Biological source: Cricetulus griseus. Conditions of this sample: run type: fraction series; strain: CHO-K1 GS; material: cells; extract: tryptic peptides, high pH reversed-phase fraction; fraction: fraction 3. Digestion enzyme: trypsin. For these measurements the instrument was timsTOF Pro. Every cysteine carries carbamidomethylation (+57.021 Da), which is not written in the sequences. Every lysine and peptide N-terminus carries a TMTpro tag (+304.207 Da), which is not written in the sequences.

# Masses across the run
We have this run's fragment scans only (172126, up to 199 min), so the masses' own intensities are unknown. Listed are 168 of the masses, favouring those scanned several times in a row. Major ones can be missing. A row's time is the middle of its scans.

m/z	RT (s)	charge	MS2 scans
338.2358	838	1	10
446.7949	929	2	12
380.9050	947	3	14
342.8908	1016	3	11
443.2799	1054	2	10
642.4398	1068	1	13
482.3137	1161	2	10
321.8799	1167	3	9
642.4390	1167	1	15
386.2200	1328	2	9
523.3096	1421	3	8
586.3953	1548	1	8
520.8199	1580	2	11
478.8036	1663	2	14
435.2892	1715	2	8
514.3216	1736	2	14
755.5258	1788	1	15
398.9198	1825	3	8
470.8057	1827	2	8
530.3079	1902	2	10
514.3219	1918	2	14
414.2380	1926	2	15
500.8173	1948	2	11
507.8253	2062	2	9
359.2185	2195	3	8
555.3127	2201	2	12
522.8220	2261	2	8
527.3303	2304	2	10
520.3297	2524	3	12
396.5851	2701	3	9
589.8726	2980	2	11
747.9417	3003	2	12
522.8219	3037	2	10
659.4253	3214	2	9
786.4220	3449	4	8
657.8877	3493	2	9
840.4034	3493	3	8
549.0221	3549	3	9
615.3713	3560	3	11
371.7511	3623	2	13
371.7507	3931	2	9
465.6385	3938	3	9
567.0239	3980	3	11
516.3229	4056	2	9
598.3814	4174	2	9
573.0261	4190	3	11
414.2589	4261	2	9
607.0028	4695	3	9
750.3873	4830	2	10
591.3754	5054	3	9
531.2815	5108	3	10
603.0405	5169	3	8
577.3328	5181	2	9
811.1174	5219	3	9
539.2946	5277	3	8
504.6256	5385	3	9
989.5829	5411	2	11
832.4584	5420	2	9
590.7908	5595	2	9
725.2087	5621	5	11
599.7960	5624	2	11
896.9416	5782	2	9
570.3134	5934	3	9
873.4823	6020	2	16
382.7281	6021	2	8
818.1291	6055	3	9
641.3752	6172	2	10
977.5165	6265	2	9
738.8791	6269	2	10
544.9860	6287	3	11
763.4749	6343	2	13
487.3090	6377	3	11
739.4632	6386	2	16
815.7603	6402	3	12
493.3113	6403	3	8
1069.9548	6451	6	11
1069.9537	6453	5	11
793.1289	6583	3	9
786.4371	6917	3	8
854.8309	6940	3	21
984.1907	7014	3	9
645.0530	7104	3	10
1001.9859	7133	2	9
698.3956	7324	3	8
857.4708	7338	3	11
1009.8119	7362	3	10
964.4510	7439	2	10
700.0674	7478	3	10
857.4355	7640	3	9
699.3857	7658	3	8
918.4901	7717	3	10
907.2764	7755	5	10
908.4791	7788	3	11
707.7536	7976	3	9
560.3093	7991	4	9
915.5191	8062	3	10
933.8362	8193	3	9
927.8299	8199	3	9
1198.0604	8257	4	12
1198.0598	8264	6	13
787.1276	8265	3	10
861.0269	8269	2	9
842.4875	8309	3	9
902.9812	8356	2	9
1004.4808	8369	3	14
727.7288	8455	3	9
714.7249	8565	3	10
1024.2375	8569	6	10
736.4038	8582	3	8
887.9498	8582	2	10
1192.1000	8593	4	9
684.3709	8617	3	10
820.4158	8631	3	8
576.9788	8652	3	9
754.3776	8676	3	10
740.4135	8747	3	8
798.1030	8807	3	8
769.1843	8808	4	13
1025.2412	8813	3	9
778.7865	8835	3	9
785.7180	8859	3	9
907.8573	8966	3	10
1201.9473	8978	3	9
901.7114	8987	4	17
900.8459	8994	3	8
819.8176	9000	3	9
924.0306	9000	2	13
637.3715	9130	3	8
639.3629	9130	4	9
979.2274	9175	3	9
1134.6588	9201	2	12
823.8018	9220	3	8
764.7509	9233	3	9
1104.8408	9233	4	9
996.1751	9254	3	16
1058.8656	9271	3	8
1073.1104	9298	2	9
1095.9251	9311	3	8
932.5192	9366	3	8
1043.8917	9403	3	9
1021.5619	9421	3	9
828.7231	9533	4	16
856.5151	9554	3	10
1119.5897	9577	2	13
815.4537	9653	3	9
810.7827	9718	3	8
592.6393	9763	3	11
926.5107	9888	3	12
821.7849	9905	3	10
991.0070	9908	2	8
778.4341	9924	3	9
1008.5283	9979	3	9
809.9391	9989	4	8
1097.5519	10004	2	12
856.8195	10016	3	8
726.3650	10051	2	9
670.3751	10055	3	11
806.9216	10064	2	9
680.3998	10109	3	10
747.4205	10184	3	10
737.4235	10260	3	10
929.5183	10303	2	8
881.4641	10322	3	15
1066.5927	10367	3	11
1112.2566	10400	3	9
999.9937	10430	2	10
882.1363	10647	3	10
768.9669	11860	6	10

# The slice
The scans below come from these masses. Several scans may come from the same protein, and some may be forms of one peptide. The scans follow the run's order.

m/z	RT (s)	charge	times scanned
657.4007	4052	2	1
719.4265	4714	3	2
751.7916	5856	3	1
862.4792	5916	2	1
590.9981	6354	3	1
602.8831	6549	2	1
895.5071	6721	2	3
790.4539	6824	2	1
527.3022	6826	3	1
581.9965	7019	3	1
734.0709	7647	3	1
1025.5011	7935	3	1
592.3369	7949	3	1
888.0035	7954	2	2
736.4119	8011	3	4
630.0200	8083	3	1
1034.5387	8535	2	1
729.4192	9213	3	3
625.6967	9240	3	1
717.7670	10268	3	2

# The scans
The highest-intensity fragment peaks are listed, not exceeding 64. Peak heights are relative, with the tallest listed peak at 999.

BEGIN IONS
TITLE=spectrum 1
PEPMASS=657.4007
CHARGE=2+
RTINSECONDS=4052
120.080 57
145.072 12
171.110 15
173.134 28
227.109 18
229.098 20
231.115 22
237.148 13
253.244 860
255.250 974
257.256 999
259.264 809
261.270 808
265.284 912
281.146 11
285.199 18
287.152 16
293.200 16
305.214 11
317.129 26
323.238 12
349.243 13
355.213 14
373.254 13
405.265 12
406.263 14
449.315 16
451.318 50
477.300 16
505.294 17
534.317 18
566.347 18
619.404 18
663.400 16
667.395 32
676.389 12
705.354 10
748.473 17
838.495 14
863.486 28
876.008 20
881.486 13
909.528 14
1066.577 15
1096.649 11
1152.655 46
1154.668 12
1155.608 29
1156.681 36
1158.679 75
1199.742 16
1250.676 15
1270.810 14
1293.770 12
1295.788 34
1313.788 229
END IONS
ID: TAGLTDK 0.75
From: Kinesin-like protein KIF11 (LOC113839111, A0A9J7HDL4), if the peptide is right
Fragment assignments: prec (1313.788), y1 (451.318), y3 (667.395), b6 (863.486), b3 (534.317), y2 (566.347), b2 (477.300), b1 (406.263), cleaved tag (305.214)

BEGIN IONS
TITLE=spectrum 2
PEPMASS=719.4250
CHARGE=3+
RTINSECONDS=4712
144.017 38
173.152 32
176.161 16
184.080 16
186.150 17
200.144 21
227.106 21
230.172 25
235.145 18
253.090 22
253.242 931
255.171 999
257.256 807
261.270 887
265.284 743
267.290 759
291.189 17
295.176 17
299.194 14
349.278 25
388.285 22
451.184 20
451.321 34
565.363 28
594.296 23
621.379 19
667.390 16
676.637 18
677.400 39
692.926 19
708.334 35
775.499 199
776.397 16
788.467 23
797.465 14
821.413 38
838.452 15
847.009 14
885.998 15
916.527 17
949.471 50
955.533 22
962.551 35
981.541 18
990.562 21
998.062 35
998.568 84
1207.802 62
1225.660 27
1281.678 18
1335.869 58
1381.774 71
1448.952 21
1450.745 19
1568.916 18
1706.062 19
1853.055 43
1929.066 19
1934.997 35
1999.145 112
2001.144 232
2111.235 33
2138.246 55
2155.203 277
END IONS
ID: CENIQKPLNK 0.90
From: Kinesin-like protein KIF11 (LOC113839111, A0A9J7HDL4)
Fragment assignments: y4 (775.499), b6 (1381.774), y5 (1207.802), y6 (1335.869), b5 (949.471), b4 (821.413), b3 (708.334), y1 (451.321), y2 (565.363), b2 (594.296), y7 (1448.952)

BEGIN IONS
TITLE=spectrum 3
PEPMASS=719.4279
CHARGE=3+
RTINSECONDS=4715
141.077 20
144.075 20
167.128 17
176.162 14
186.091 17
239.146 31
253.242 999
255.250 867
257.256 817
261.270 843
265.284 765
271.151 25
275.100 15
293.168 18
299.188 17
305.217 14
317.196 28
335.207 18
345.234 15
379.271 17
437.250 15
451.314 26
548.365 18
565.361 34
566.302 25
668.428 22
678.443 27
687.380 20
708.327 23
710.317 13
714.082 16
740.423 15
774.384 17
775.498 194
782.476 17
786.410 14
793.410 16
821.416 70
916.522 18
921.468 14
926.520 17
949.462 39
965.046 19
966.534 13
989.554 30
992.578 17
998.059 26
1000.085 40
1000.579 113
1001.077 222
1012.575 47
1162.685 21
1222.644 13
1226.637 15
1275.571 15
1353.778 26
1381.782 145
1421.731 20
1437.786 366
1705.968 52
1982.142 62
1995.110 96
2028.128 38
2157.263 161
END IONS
Same precursor as scan 2 and at about the same time. The peaks in common include that scan's b3, b4, b5, b6, y1, y2 and y4.
ID: CENIQKPLNK 0.90
From: Kinesin-like protein KIF11 (LOC113839111, A0A9J7HDL4)
Fragment assignments: y4 (775.498), b6 (1381.782), b4 (821.416), b9 (1705.968), b5 (949.462), y2 (565.361), y3 (678.443), y1 (451.314), a6 (1353.778), a2 (566.302), b3 (708.327), y6 2+ (668.428), a1 (437.250), a5 (921.468)

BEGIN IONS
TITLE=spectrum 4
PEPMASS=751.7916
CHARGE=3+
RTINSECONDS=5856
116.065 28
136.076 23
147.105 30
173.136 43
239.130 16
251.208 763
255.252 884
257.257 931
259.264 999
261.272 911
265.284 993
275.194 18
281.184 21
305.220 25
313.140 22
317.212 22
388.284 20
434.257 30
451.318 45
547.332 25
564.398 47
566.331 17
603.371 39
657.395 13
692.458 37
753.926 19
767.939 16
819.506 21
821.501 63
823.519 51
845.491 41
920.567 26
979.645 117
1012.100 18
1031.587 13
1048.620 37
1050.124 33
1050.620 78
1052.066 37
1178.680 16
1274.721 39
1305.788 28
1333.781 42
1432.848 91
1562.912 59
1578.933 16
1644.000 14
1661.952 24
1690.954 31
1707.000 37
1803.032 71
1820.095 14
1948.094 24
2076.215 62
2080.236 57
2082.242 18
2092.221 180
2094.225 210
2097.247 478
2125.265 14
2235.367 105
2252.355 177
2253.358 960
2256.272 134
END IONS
ID: ELKPEQVEQLK 0.90
From: Nuclear RNA export factor 1 (H671_3g9643, G3II27)
Fragment assignments: prec (2253.358), b3 (979.645), b7 (1432.848), b10 (1803.032), y4 (821.501), y2 (564.398), y1 (451.318), b6 (1333.781), b9 2+ (845.491), b5 2+ (603.371), y8 (1274.721), y9 (1707.000), y3 (692.458), y6 (1048.620), b1 (434.257), a6 (1305.788), y5 (920.567), b2 (547.332), y10 (1820.095), y6-NH3 (1031.587)

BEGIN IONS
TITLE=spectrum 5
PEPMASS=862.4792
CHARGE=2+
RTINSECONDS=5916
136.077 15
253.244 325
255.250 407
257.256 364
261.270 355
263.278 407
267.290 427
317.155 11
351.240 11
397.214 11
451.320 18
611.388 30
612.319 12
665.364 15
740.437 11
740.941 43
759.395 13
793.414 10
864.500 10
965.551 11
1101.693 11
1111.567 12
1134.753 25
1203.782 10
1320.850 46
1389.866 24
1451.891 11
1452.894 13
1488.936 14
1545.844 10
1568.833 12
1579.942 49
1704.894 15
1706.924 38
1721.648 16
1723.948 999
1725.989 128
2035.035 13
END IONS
ID: GSYFGTENLK 0.60
From: Nuclear RNA export factor 1 (H671_3g9643, G3II27), if the peptide is right
Fragment assignments: prec (1723.948), y1 (451.320), Y immonium (136.077), b4 (759.395), y6 (965.551)

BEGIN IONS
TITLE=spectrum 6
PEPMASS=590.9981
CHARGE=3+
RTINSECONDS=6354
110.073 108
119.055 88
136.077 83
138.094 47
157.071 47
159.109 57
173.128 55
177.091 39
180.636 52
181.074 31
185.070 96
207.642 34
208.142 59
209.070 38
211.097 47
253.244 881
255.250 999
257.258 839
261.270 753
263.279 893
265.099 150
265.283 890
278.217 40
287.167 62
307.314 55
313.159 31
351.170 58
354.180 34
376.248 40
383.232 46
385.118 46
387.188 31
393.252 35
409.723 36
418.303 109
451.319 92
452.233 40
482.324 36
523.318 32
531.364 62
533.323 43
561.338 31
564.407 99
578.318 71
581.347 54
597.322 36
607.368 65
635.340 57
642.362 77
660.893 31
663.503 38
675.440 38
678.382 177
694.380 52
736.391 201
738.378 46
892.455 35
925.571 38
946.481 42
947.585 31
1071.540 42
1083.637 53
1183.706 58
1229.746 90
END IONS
ID: LCGTLNEDLK 0.40
From: Kinesin-like protein KIF11 (LOC113839111, A0A9J7HDL4), if the peptide is right
Fragment assignments: b4 (736.391), b1 (418.303), y2 (564.407), y1 (451.319), b2 (578.318), b3 (635.340), b6-NH3 (946.481)

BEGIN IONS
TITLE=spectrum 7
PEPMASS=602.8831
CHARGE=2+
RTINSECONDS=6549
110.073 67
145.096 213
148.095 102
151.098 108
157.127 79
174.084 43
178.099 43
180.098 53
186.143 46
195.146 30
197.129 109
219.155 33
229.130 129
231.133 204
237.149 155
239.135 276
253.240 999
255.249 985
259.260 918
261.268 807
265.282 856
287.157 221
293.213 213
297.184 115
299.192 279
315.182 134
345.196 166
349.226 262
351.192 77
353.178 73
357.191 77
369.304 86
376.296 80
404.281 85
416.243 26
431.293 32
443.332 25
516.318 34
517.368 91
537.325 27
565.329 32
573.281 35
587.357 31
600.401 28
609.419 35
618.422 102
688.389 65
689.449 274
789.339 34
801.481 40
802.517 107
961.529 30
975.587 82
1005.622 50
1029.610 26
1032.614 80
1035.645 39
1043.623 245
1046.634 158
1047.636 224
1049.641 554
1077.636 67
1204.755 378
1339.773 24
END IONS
ID: VITALVER 0.90
From: Kinesin-like protein KIF11 (LOC113839111, A0A9J7HDL4)
Fragment assignments: prec (1204.755), b4 (689.449), b3 (618.422), b2 (517.368), b1 (404.281), y6 (688.389), y7 (801.481), y4 (516.318), y5 (587.357), b3-H2O (600.401)

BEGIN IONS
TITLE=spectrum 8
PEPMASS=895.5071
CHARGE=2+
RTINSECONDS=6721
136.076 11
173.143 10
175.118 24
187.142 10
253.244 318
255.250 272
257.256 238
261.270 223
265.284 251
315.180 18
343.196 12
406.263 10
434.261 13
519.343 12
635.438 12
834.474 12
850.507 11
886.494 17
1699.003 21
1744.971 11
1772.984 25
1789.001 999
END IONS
ID: EAGNINQSLLTLGR 0.60
From: Kinesin-like protein KIF11 (LOC113839111, A0A9J7HDL4), if the peptide is right
Fragment assignments: y1 (175.118), prec-H2O 2+ (886.494), b1 (434.261), a1 (406.263)

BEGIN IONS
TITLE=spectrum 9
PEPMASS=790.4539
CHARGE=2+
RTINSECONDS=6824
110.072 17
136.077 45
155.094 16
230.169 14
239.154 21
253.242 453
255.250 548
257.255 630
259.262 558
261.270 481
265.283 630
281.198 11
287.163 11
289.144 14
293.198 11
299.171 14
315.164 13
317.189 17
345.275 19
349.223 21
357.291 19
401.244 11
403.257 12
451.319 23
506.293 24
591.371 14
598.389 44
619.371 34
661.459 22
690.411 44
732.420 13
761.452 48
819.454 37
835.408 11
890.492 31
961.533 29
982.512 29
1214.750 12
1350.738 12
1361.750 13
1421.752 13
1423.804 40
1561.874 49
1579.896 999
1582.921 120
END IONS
ID: SNLAEYFK 0.90
From: Nuclear RNA export factor 1 (H671_3g9643, G3II27)
Fragment assignments: prec (1579.896), y3 (761.452), Y immonium (136.077), b4 (690.411), y2 (598.389), b5 (819.454), b3 (619.371), y4 (890.492), b6 (982.512), y5 (961.533), b2 (506.293), y1 (451.319), a3 (591.371)

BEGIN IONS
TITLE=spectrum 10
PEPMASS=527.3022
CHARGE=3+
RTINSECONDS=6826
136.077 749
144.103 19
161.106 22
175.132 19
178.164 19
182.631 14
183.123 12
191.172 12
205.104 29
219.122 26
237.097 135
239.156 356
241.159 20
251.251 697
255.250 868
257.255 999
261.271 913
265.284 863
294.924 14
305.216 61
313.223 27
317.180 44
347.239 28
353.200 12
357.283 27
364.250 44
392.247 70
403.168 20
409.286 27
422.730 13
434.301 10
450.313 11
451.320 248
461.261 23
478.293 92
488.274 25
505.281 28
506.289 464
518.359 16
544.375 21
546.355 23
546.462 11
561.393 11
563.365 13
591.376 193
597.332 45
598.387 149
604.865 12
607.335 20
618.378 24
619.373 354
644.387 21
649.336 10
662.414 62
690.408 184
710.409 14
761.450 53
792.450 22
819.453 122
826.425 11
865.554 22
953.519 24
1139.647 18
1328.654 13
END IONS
The same neutral mass as scan 9, at another charge and at about the same time. The peaks in common include that scan's b2, b3, b4, b5, y1, y2 and y3.
ID: SNLAEYFK 0.99
From: Nuclear RNA export factor 1 (H671_3g9643, G3II27)
Fragment assignments: Y immonium (136.077), b2 (506.289), b3 (619.373), y1 (451.320), a3 (591.376), b4 (690.408), y2 (598.387), b5 (819.453), a2 (478.293), b1 (392.247), a4 (662.414), cleaved tag (305.216), y3 (761.450), a1 (364.250), b2-H2O (488.274)

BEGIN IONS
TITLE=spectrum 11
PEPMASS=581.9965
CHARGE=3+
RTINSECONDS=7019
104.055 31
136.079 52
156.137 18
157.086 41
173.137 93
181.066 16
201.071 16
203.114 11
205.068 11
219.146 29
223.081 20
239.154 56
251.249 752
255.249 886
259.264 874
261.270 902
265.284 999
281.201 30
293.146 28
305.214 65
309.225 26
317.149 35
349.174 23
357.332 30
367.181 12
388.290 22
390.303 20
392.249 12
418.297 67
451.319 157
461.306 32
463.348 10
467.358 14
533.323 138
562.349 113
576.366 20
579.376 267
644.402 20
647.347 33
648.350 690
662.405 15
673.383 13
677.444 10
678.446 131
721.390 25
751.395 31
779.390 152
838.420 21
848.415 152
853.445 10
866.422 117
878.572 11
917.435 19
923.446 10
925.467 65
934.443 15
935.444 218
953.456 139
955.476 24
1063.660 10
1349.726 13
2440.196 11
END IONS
ID: LDDMSSIVQK 0.99
From: Nuclear RNA export factor 1 (H671_3g9643, G3II27)
Fragment assignments: b3 (648.350), y2 (579.376), b6-H2O (935.444), y1 (451.319), b4 (779.390), b5-H2O (848.415), b6 (953.456), b2 (533.323), y3 (678.446), b5 (866.422), y2-NH3 (562.349), b1 (418.297), cleaved tag (305.214), a4 (751.395), a1 (390.303)

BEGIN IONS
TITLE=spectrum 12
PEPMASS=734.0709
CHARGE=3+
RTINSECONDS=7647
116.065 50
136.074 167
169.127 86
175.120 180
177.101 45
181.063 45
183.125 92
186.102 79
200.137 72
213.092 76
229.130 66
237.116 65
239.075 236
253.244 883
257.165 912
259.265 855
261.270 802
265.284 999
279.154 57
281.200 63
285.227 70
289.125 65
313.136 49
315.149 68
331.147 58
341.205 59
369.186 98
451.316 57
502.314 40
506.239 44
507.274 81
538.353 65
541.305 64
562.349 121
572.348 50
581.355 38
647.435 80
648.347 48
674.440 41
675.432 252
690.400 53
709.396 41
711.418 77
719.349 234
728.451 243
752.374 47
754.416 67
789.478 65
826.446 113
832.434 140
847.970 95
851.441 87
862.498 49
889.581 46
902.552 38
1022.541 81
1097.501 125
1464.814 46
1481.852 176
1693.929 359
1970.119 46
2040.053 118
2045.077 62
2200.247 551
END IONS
ID: SDPDLVAQNIDAVLNRR 0.90
From: Nuclear RNA export factor 1 (H671_3g9643, G3II27)
Fragment assignments: y15 (1693.929), y6 (728.451), b4 (719.349), y1 (175.120), y13 (1481.852), b5 (832.434), y7-NH3 (826.446), b2 (507.274), y6-NH3 (711.418), y13-NH3 (1464.814)

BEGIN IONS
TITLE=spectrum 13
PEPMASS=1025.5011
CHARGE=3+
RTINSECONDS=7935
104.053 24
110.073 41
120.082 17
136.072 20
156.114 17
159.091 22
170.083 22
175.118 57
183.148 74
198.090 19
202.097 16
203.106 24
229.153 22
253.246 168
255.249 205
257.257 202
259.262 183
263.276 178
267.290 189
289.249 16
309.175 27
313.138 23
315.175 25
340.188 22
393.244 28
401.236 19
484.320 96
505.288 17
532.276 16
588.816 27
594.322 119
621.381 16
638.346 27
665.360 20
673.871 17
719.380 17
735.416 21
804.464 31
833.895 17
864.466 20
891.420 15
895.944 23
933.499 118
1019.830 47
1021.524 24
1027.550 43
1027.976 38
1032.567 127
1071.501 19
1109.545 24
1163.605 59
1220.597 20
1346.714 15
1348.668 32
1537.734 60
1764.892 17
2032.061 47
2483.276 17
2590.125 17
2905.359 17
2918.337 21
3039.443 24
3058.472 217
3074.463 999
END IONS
ID: SAMPIEVMMNETAQQNMENHPVIR 0.99
From: Cleavage stimulation factor subunit 1 (Cstf1, G3HBL5)
Fragment assignments: prec (3074.463), b7 (1032.567), b3 (594.322), b6 (933.499), y4 (484.320), b11 (1537.734), b8 (1163.605), y1 (175.118), prec-NH3 3+ (1019.830), H immonium (110.073), b5 (804.464), M immonium (104.053), y9 (1109.545), int(PIE) (340.188), y6 (735.416), y7 (864.466), y18 2+ (1071.501), y14 2+ (833.895), y5 (621.381)

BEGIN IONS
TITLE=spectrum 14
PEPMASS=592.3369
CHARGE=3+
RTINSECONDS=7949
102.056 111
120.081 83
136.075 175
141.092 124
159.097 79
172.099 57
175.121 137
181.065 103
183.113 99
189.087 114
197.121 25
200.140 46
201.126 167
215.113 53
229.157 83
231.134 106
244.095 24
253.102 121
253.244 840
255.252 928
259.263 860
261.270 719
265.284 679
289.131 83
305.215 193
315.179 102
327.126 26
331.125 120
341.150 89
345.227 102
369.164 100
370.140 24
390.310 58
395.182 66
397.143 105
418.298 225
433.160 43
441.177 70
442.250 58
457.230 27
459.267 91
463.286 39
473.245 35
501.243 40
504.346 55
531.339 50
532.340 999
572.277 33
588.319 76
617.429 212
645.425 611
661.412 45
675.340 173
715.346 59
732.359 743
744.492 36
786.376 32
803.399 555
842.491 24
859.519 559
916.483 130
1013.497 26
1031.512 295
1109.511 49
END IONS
ID: LNLVDLAGSENIGR 0.99
From: Kinesin-like protein KIF11 (LOC113839111, A0A9J7HDL4)
Fragment assignments: b2 (532.340), y7 (732.359), b3 (645.425), b5 (859.519), y8 (803.399), y10 (1031.512), b1 (418.298), a3 (617.429), cleaved tag (305.215), y6 (675.340), y1 (175.121), y9 (916.483), int(SEN) (331.125), E immonium (102.056), y3 (345.227), y4 (459.267), a2 (504.346), y2-NH3 (215.113), b4 (744.492), y8-NH3 (786.376), y10-H2O (1013.497), b5-NH3 (842.491)

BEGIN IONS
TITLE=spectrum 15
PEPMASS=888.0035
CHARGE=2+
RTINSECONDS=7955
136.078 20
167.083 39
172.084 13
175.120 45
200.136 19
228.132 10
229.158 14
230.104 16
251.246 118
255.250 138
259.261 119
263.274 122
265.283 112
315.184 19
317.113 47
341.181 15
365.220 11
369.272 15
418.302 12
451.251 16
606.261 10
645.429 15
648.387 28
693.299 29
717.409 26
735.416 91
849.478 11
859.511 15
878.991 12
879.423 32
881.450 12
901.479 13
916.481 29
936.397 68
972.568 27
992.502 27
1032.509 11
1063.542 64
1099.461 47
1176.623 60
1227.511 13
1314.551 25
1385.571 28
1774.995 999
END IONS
Same neutral mass as scan 14, at another charge and at about the same time. Recurring here: scan 14's b1, b3, b5, y1 and y9.
ID: LNLVDLAGSENIGR 0.90
From: Kinesin-like protein KIF11 (LOC113839111, A0A9J7HDL4)
Fragment assignments: y1 (175.120), y9 (916.481), b5 (859.511), b3 (645.429), prec-H2O 2+ (878.991), b1 (418.302)

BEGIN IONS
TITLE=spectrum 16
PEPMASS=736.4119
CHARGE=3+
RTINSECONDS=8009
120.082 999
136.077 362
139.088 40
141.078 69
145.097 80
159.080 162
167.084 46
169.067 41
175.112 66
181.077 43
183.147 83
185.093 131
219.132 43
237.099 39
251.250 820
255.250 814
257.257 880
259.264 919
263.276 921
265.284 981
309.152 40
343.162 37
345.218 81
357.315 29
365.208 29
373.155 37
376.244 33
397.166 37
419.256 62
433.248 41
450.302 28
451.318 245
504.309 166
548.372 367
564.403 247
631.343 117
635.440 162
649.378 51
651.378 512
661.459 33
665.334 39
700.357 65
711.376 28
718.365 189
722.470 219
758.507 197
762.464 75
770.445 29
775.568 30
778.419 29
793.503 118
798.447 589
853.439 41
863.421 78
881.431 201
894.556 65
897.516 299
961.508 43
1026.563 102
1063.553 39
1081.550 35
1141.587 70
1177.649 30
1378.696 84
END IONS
ID: AQFFVEDATTASALK 0.99
From: Nuclear RNA export factor 1 (H671_3g9643, G3II27)
Fragment assignments: F immonium (120.082), b4 (798.447), b3 (651.378), b5 (897.516), y2 (564.403), y1 (451.318), y4 (722.470), b2 (504.309), y3 (635.440), y5 (793.503), b6 (1026.563), b7 (1141.587), y6 (894.556)
Looks chimeric with: NPDSYLSAGEIPLPK (3+), giving y2 (548.372), y3 (661.459), b4 (718.365), y4 (758.507), b5 (881.431), b7 (1081.550)

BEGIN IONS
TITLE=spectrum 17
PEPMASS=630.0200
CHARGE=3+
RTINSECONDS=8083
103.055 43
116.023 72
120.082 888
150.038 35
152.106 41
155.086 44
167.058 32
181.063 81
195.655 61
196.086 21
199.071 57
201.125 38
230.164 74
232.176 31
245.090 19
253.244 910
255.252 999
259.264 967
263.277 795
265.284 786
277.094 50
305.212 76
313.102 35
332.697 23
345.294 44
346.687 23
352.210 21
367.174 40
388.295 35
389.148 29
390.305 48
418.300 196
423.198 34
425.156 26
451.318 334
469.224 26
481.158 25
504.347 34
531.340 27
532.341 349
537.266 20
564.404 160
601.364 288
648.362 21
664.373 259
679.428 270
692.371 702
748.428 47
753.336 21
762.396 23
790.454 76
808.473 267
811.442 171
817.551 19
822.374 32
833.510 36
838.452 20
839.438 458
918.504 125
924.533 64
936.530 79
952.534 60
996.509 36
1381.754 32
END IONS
ID: LNCFLQEDLK 0.99
From: Kinesin-like protein KIF11 (LOC113839111, A0A9J7HDL4)
Fragment assignments: F immonium (120.082), b3 (692.371), b4 (839.438), b2 (532.341), y1 (451.318), y3 (679.428), y4 (808.473), a3 (664.373), b1 (418.300), a4 (811.442), y2 (564.404), y5 (936.530), y4-H2O (790.454), cleaved tag (305.212), a1 (390.305), a2 (504.347)

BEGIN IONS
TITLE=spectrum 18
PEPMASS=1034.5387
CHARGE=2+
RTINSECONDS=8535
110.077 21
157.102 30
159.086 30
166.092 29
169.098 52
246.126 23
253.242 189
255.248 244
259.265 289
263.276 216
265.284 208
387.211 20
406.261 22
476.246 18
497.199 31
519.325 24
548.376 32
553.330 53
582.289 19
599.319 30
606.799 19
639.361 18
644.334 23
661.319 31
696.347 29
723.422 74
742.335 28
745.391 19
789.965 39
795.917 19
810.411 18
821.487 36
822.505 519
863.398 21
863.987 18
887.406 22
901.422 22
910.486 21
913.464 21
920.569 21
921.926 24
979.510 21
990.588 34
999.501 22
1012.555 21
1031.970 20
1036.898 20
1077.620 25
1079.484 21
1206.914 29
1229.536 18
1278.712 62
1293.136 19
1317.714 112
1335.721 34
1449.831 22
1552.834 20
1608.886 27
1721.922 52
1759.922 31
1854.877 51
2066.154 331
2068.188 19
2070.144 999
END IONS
ID: TFVAVPASNSGLCIVND 0.99
From: Nuclear RNA export factor 1 (H671_3g9643, G3II27)
Fragment assignments: b5 (822.505), b11-H2O (1317.714), b10 (1278.712), b2 (553.330), b14 (1721.922), b7 (990.588), b11 (1335.721), b8 (1077.620), b1 (406.261), y12-NH3 (1229.536)

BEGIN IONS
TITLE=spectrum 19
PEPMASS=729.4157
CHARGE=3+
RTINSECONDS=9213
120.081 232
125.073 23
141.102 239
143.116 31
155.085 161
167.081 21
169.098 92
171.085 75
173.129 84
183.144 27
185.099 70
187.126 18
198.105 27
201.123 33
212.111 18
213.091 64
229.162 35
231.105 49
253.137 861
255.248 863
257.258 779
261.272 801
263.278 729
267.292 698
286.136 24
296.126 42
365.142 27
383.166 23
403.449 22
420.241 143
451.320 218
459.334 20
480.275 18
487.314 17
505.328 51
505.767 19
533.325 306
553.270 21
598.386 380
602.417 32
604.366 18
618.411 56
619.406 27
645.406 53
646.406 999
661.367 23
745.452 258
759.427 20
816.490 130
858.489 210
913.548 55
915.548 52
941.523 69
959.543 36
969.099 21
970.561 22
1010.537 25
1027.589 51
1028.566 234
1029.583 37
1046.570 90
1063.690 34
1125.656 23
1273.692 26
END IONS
ID: DILPDTSLGGPAFFK 0.99
From: Pleckstrin homology domain-containing family M member 1 (A0A8C2MRG3)
Fragment assignments: b3 (646.406), y2 (598.386), b2 (533.325), y3 (745.452), b7-H2O (1028.566), F immonium (120.081), y1 (451.320), b5 (858.489), b1 (420.241), y4 (816.490), b7 (1046.570), b6-H2O (941.523), a3 (618.411), y5 (913.548), a2 (505.328), y7 (1027.589), b6 (959.543), b10 (1273.692), y6 (970.561)

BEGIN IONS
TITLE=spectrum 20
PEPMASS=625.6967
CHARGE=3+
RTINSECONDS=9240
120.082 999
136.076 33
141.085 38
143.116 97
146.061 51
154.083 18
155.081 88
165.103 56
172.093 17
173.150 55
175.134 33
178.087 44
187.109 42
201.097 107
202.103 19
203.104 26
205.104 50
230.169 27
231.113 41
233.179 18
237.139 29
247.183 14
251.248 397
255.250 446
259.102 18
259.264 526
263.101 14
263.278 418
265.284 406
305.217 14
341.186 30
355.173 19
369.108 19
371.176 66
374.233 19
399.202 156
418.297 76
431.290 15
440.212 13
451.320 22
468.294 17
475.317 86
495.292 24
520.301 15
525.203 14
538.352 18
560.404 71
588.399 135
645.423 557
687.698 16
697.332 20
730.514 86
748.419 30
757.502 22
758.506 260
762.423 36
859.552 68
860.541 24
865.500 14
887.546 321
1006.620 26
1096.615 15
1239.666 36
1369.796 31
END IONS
ID: SLQEVLSEFSK 0.45
From: Pleckstrin homology domain-containing family M member 1 (A0A8C2MRG3), if the peptide is right
Fragment assignments: F immonium (120.082), b4 (762.423), y1 (451.320), y2 (538.352), y7-NH3 (1096.615), cleaved tag (305.217)

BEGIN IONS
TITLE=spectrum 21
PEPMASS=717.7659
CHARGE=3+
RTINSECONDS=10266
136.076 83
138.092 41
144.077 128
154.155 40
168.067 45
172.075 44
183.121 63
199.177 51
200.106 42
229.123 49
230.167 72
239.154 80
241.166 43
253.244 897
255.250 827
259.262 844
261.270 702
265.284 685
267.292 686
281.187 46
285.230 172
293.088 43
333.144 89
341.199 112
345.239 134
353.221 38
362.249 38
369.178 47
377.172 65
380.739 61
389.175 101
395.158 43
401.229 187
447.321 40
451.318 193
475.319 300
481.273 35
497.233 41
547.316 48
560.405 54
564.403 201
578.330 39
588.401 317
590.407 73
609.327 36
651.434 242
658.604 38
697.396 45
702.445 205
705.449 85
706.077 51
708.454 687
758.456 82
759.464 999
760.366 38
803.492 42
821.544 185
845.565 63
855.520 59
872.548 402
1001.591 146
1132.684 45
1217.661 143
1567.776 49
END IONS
ID: GLINGLETDLLGSLK 0.99
From: Kinesin-like protein KIF11 (LOC113839111, A0A9J7HDL4)
Fragment assignments: b5 (759.464), y4 (708.454), b6 (872.548), b3 (588.401), b2 (475.319), y3 (651.434), b4 (702.445), y2 (564.403), y1 (451.318), y5 (821.544), b7 (1001.591), b9 (1217.661), b6-NH3 (855.520), a3 (560.405), y8-H2O (1132.684), a2 (447.321)

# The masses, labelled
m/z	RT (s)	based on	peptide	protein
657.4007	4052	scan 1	TAGLTDK (uncertain)	Kinesin-like protein KIF11 (A0A9J7HDL4), if the peptide is right
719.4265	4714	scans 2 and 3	CENIQKPLNK	Kinesin-like protein KIF11 (A0A9J7HDL4)
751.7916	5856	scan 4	ELKPEQVEQLK	Nuclear RNA export factor 1 (G3II27)
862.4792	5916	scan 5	GSYFGTENLK (uncertain)	Nuclear RNA export factor 1 (G3II27), if the peptide is right
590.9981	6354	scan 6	LCGTLNEDLK (only a guess)	Kinesin-like protein KIF11 (A0A9J7HDL4), if the peptide is right
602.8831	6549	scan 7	VITALVER	Kinesin-like protein KIF11 (A0A9J7HDL4)
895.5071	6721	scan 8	EAGNINQSLLTLGR (uncertain)	Kinesin-like protein KIF11 (A0A9J7HDL4), if the peptide is right
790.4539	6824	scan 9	SNLAEYFK	Nuclear RNA export factor 1 (G3II27)
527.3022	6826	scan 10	SNLAEYFK	Nuclear RNA export factor 1 (G3II27)
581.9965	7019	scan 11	LDDMSSIVQK	Nuclear RNA export factor 1 (G3II27)
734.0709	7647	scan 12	SDPDLVAQNIDAVLNRR	Nuclear RNA export factor 1 (G3II27)
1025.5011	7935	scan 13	SAMPIEVMMNETAQQNMENHPVIR	Cstf1
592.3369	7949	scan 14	LNLVDLAGSENIGR	Kinesin-like protein KIF11 (A0A9J7HDL4)
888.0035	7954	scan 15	LNLVDLAGSENIGR	Kinesin-like protein KIF11 (A0A9J7HDL4)
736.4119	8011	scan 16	AQFFVEDATTASALK	Nuclear RNA export factor 1 (G3II27)
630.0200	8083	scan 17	LNCFLQEDLK	Kinesin-like protein KIF11 (A0A9J7HDL4)
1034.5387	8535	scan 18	TFVAVPASNSGLCIVND	Nuclear RNA export factor 1 (G3II27)
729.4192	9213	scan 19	DILPDTSLGGPAFFK	Pleckstrin homology domain-containing family M member 1 (A0A8C2MRG3)
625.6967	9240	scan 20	SLQEVLSEFSK (only a guess)	Pleckstrin homology domain-containing family M member 1 (A0A8C2MRG3), if the peptide is right
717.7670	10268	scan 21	GLINGLETDLLGSLK	Kinesin-like protein KIF11 (A0A9J7HDL4)

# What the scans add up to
- Scans 2, 3, 7, 14, 15, 17 and 21: 5 peptides of Kinesin-like protein KIF11 (LOC113839111, A0A9J7HDL4). These scans cover residues 261-274, 298-305, 623-637, 740-749 and 909-918 of its 1051 residues. Scans 1, 6 and 8 may belong here too.
- Scans 4, 9, 10, 11, 12, 16 and 18: 6 peptides of Nuclear RNA export factor 1 (H671_3g9643, G3II27). These scans cover residues 161-175, 205-215, 236-252, 282-291, 432-439 and 518-534 of its 621 residues. Scan 5 may belong here too.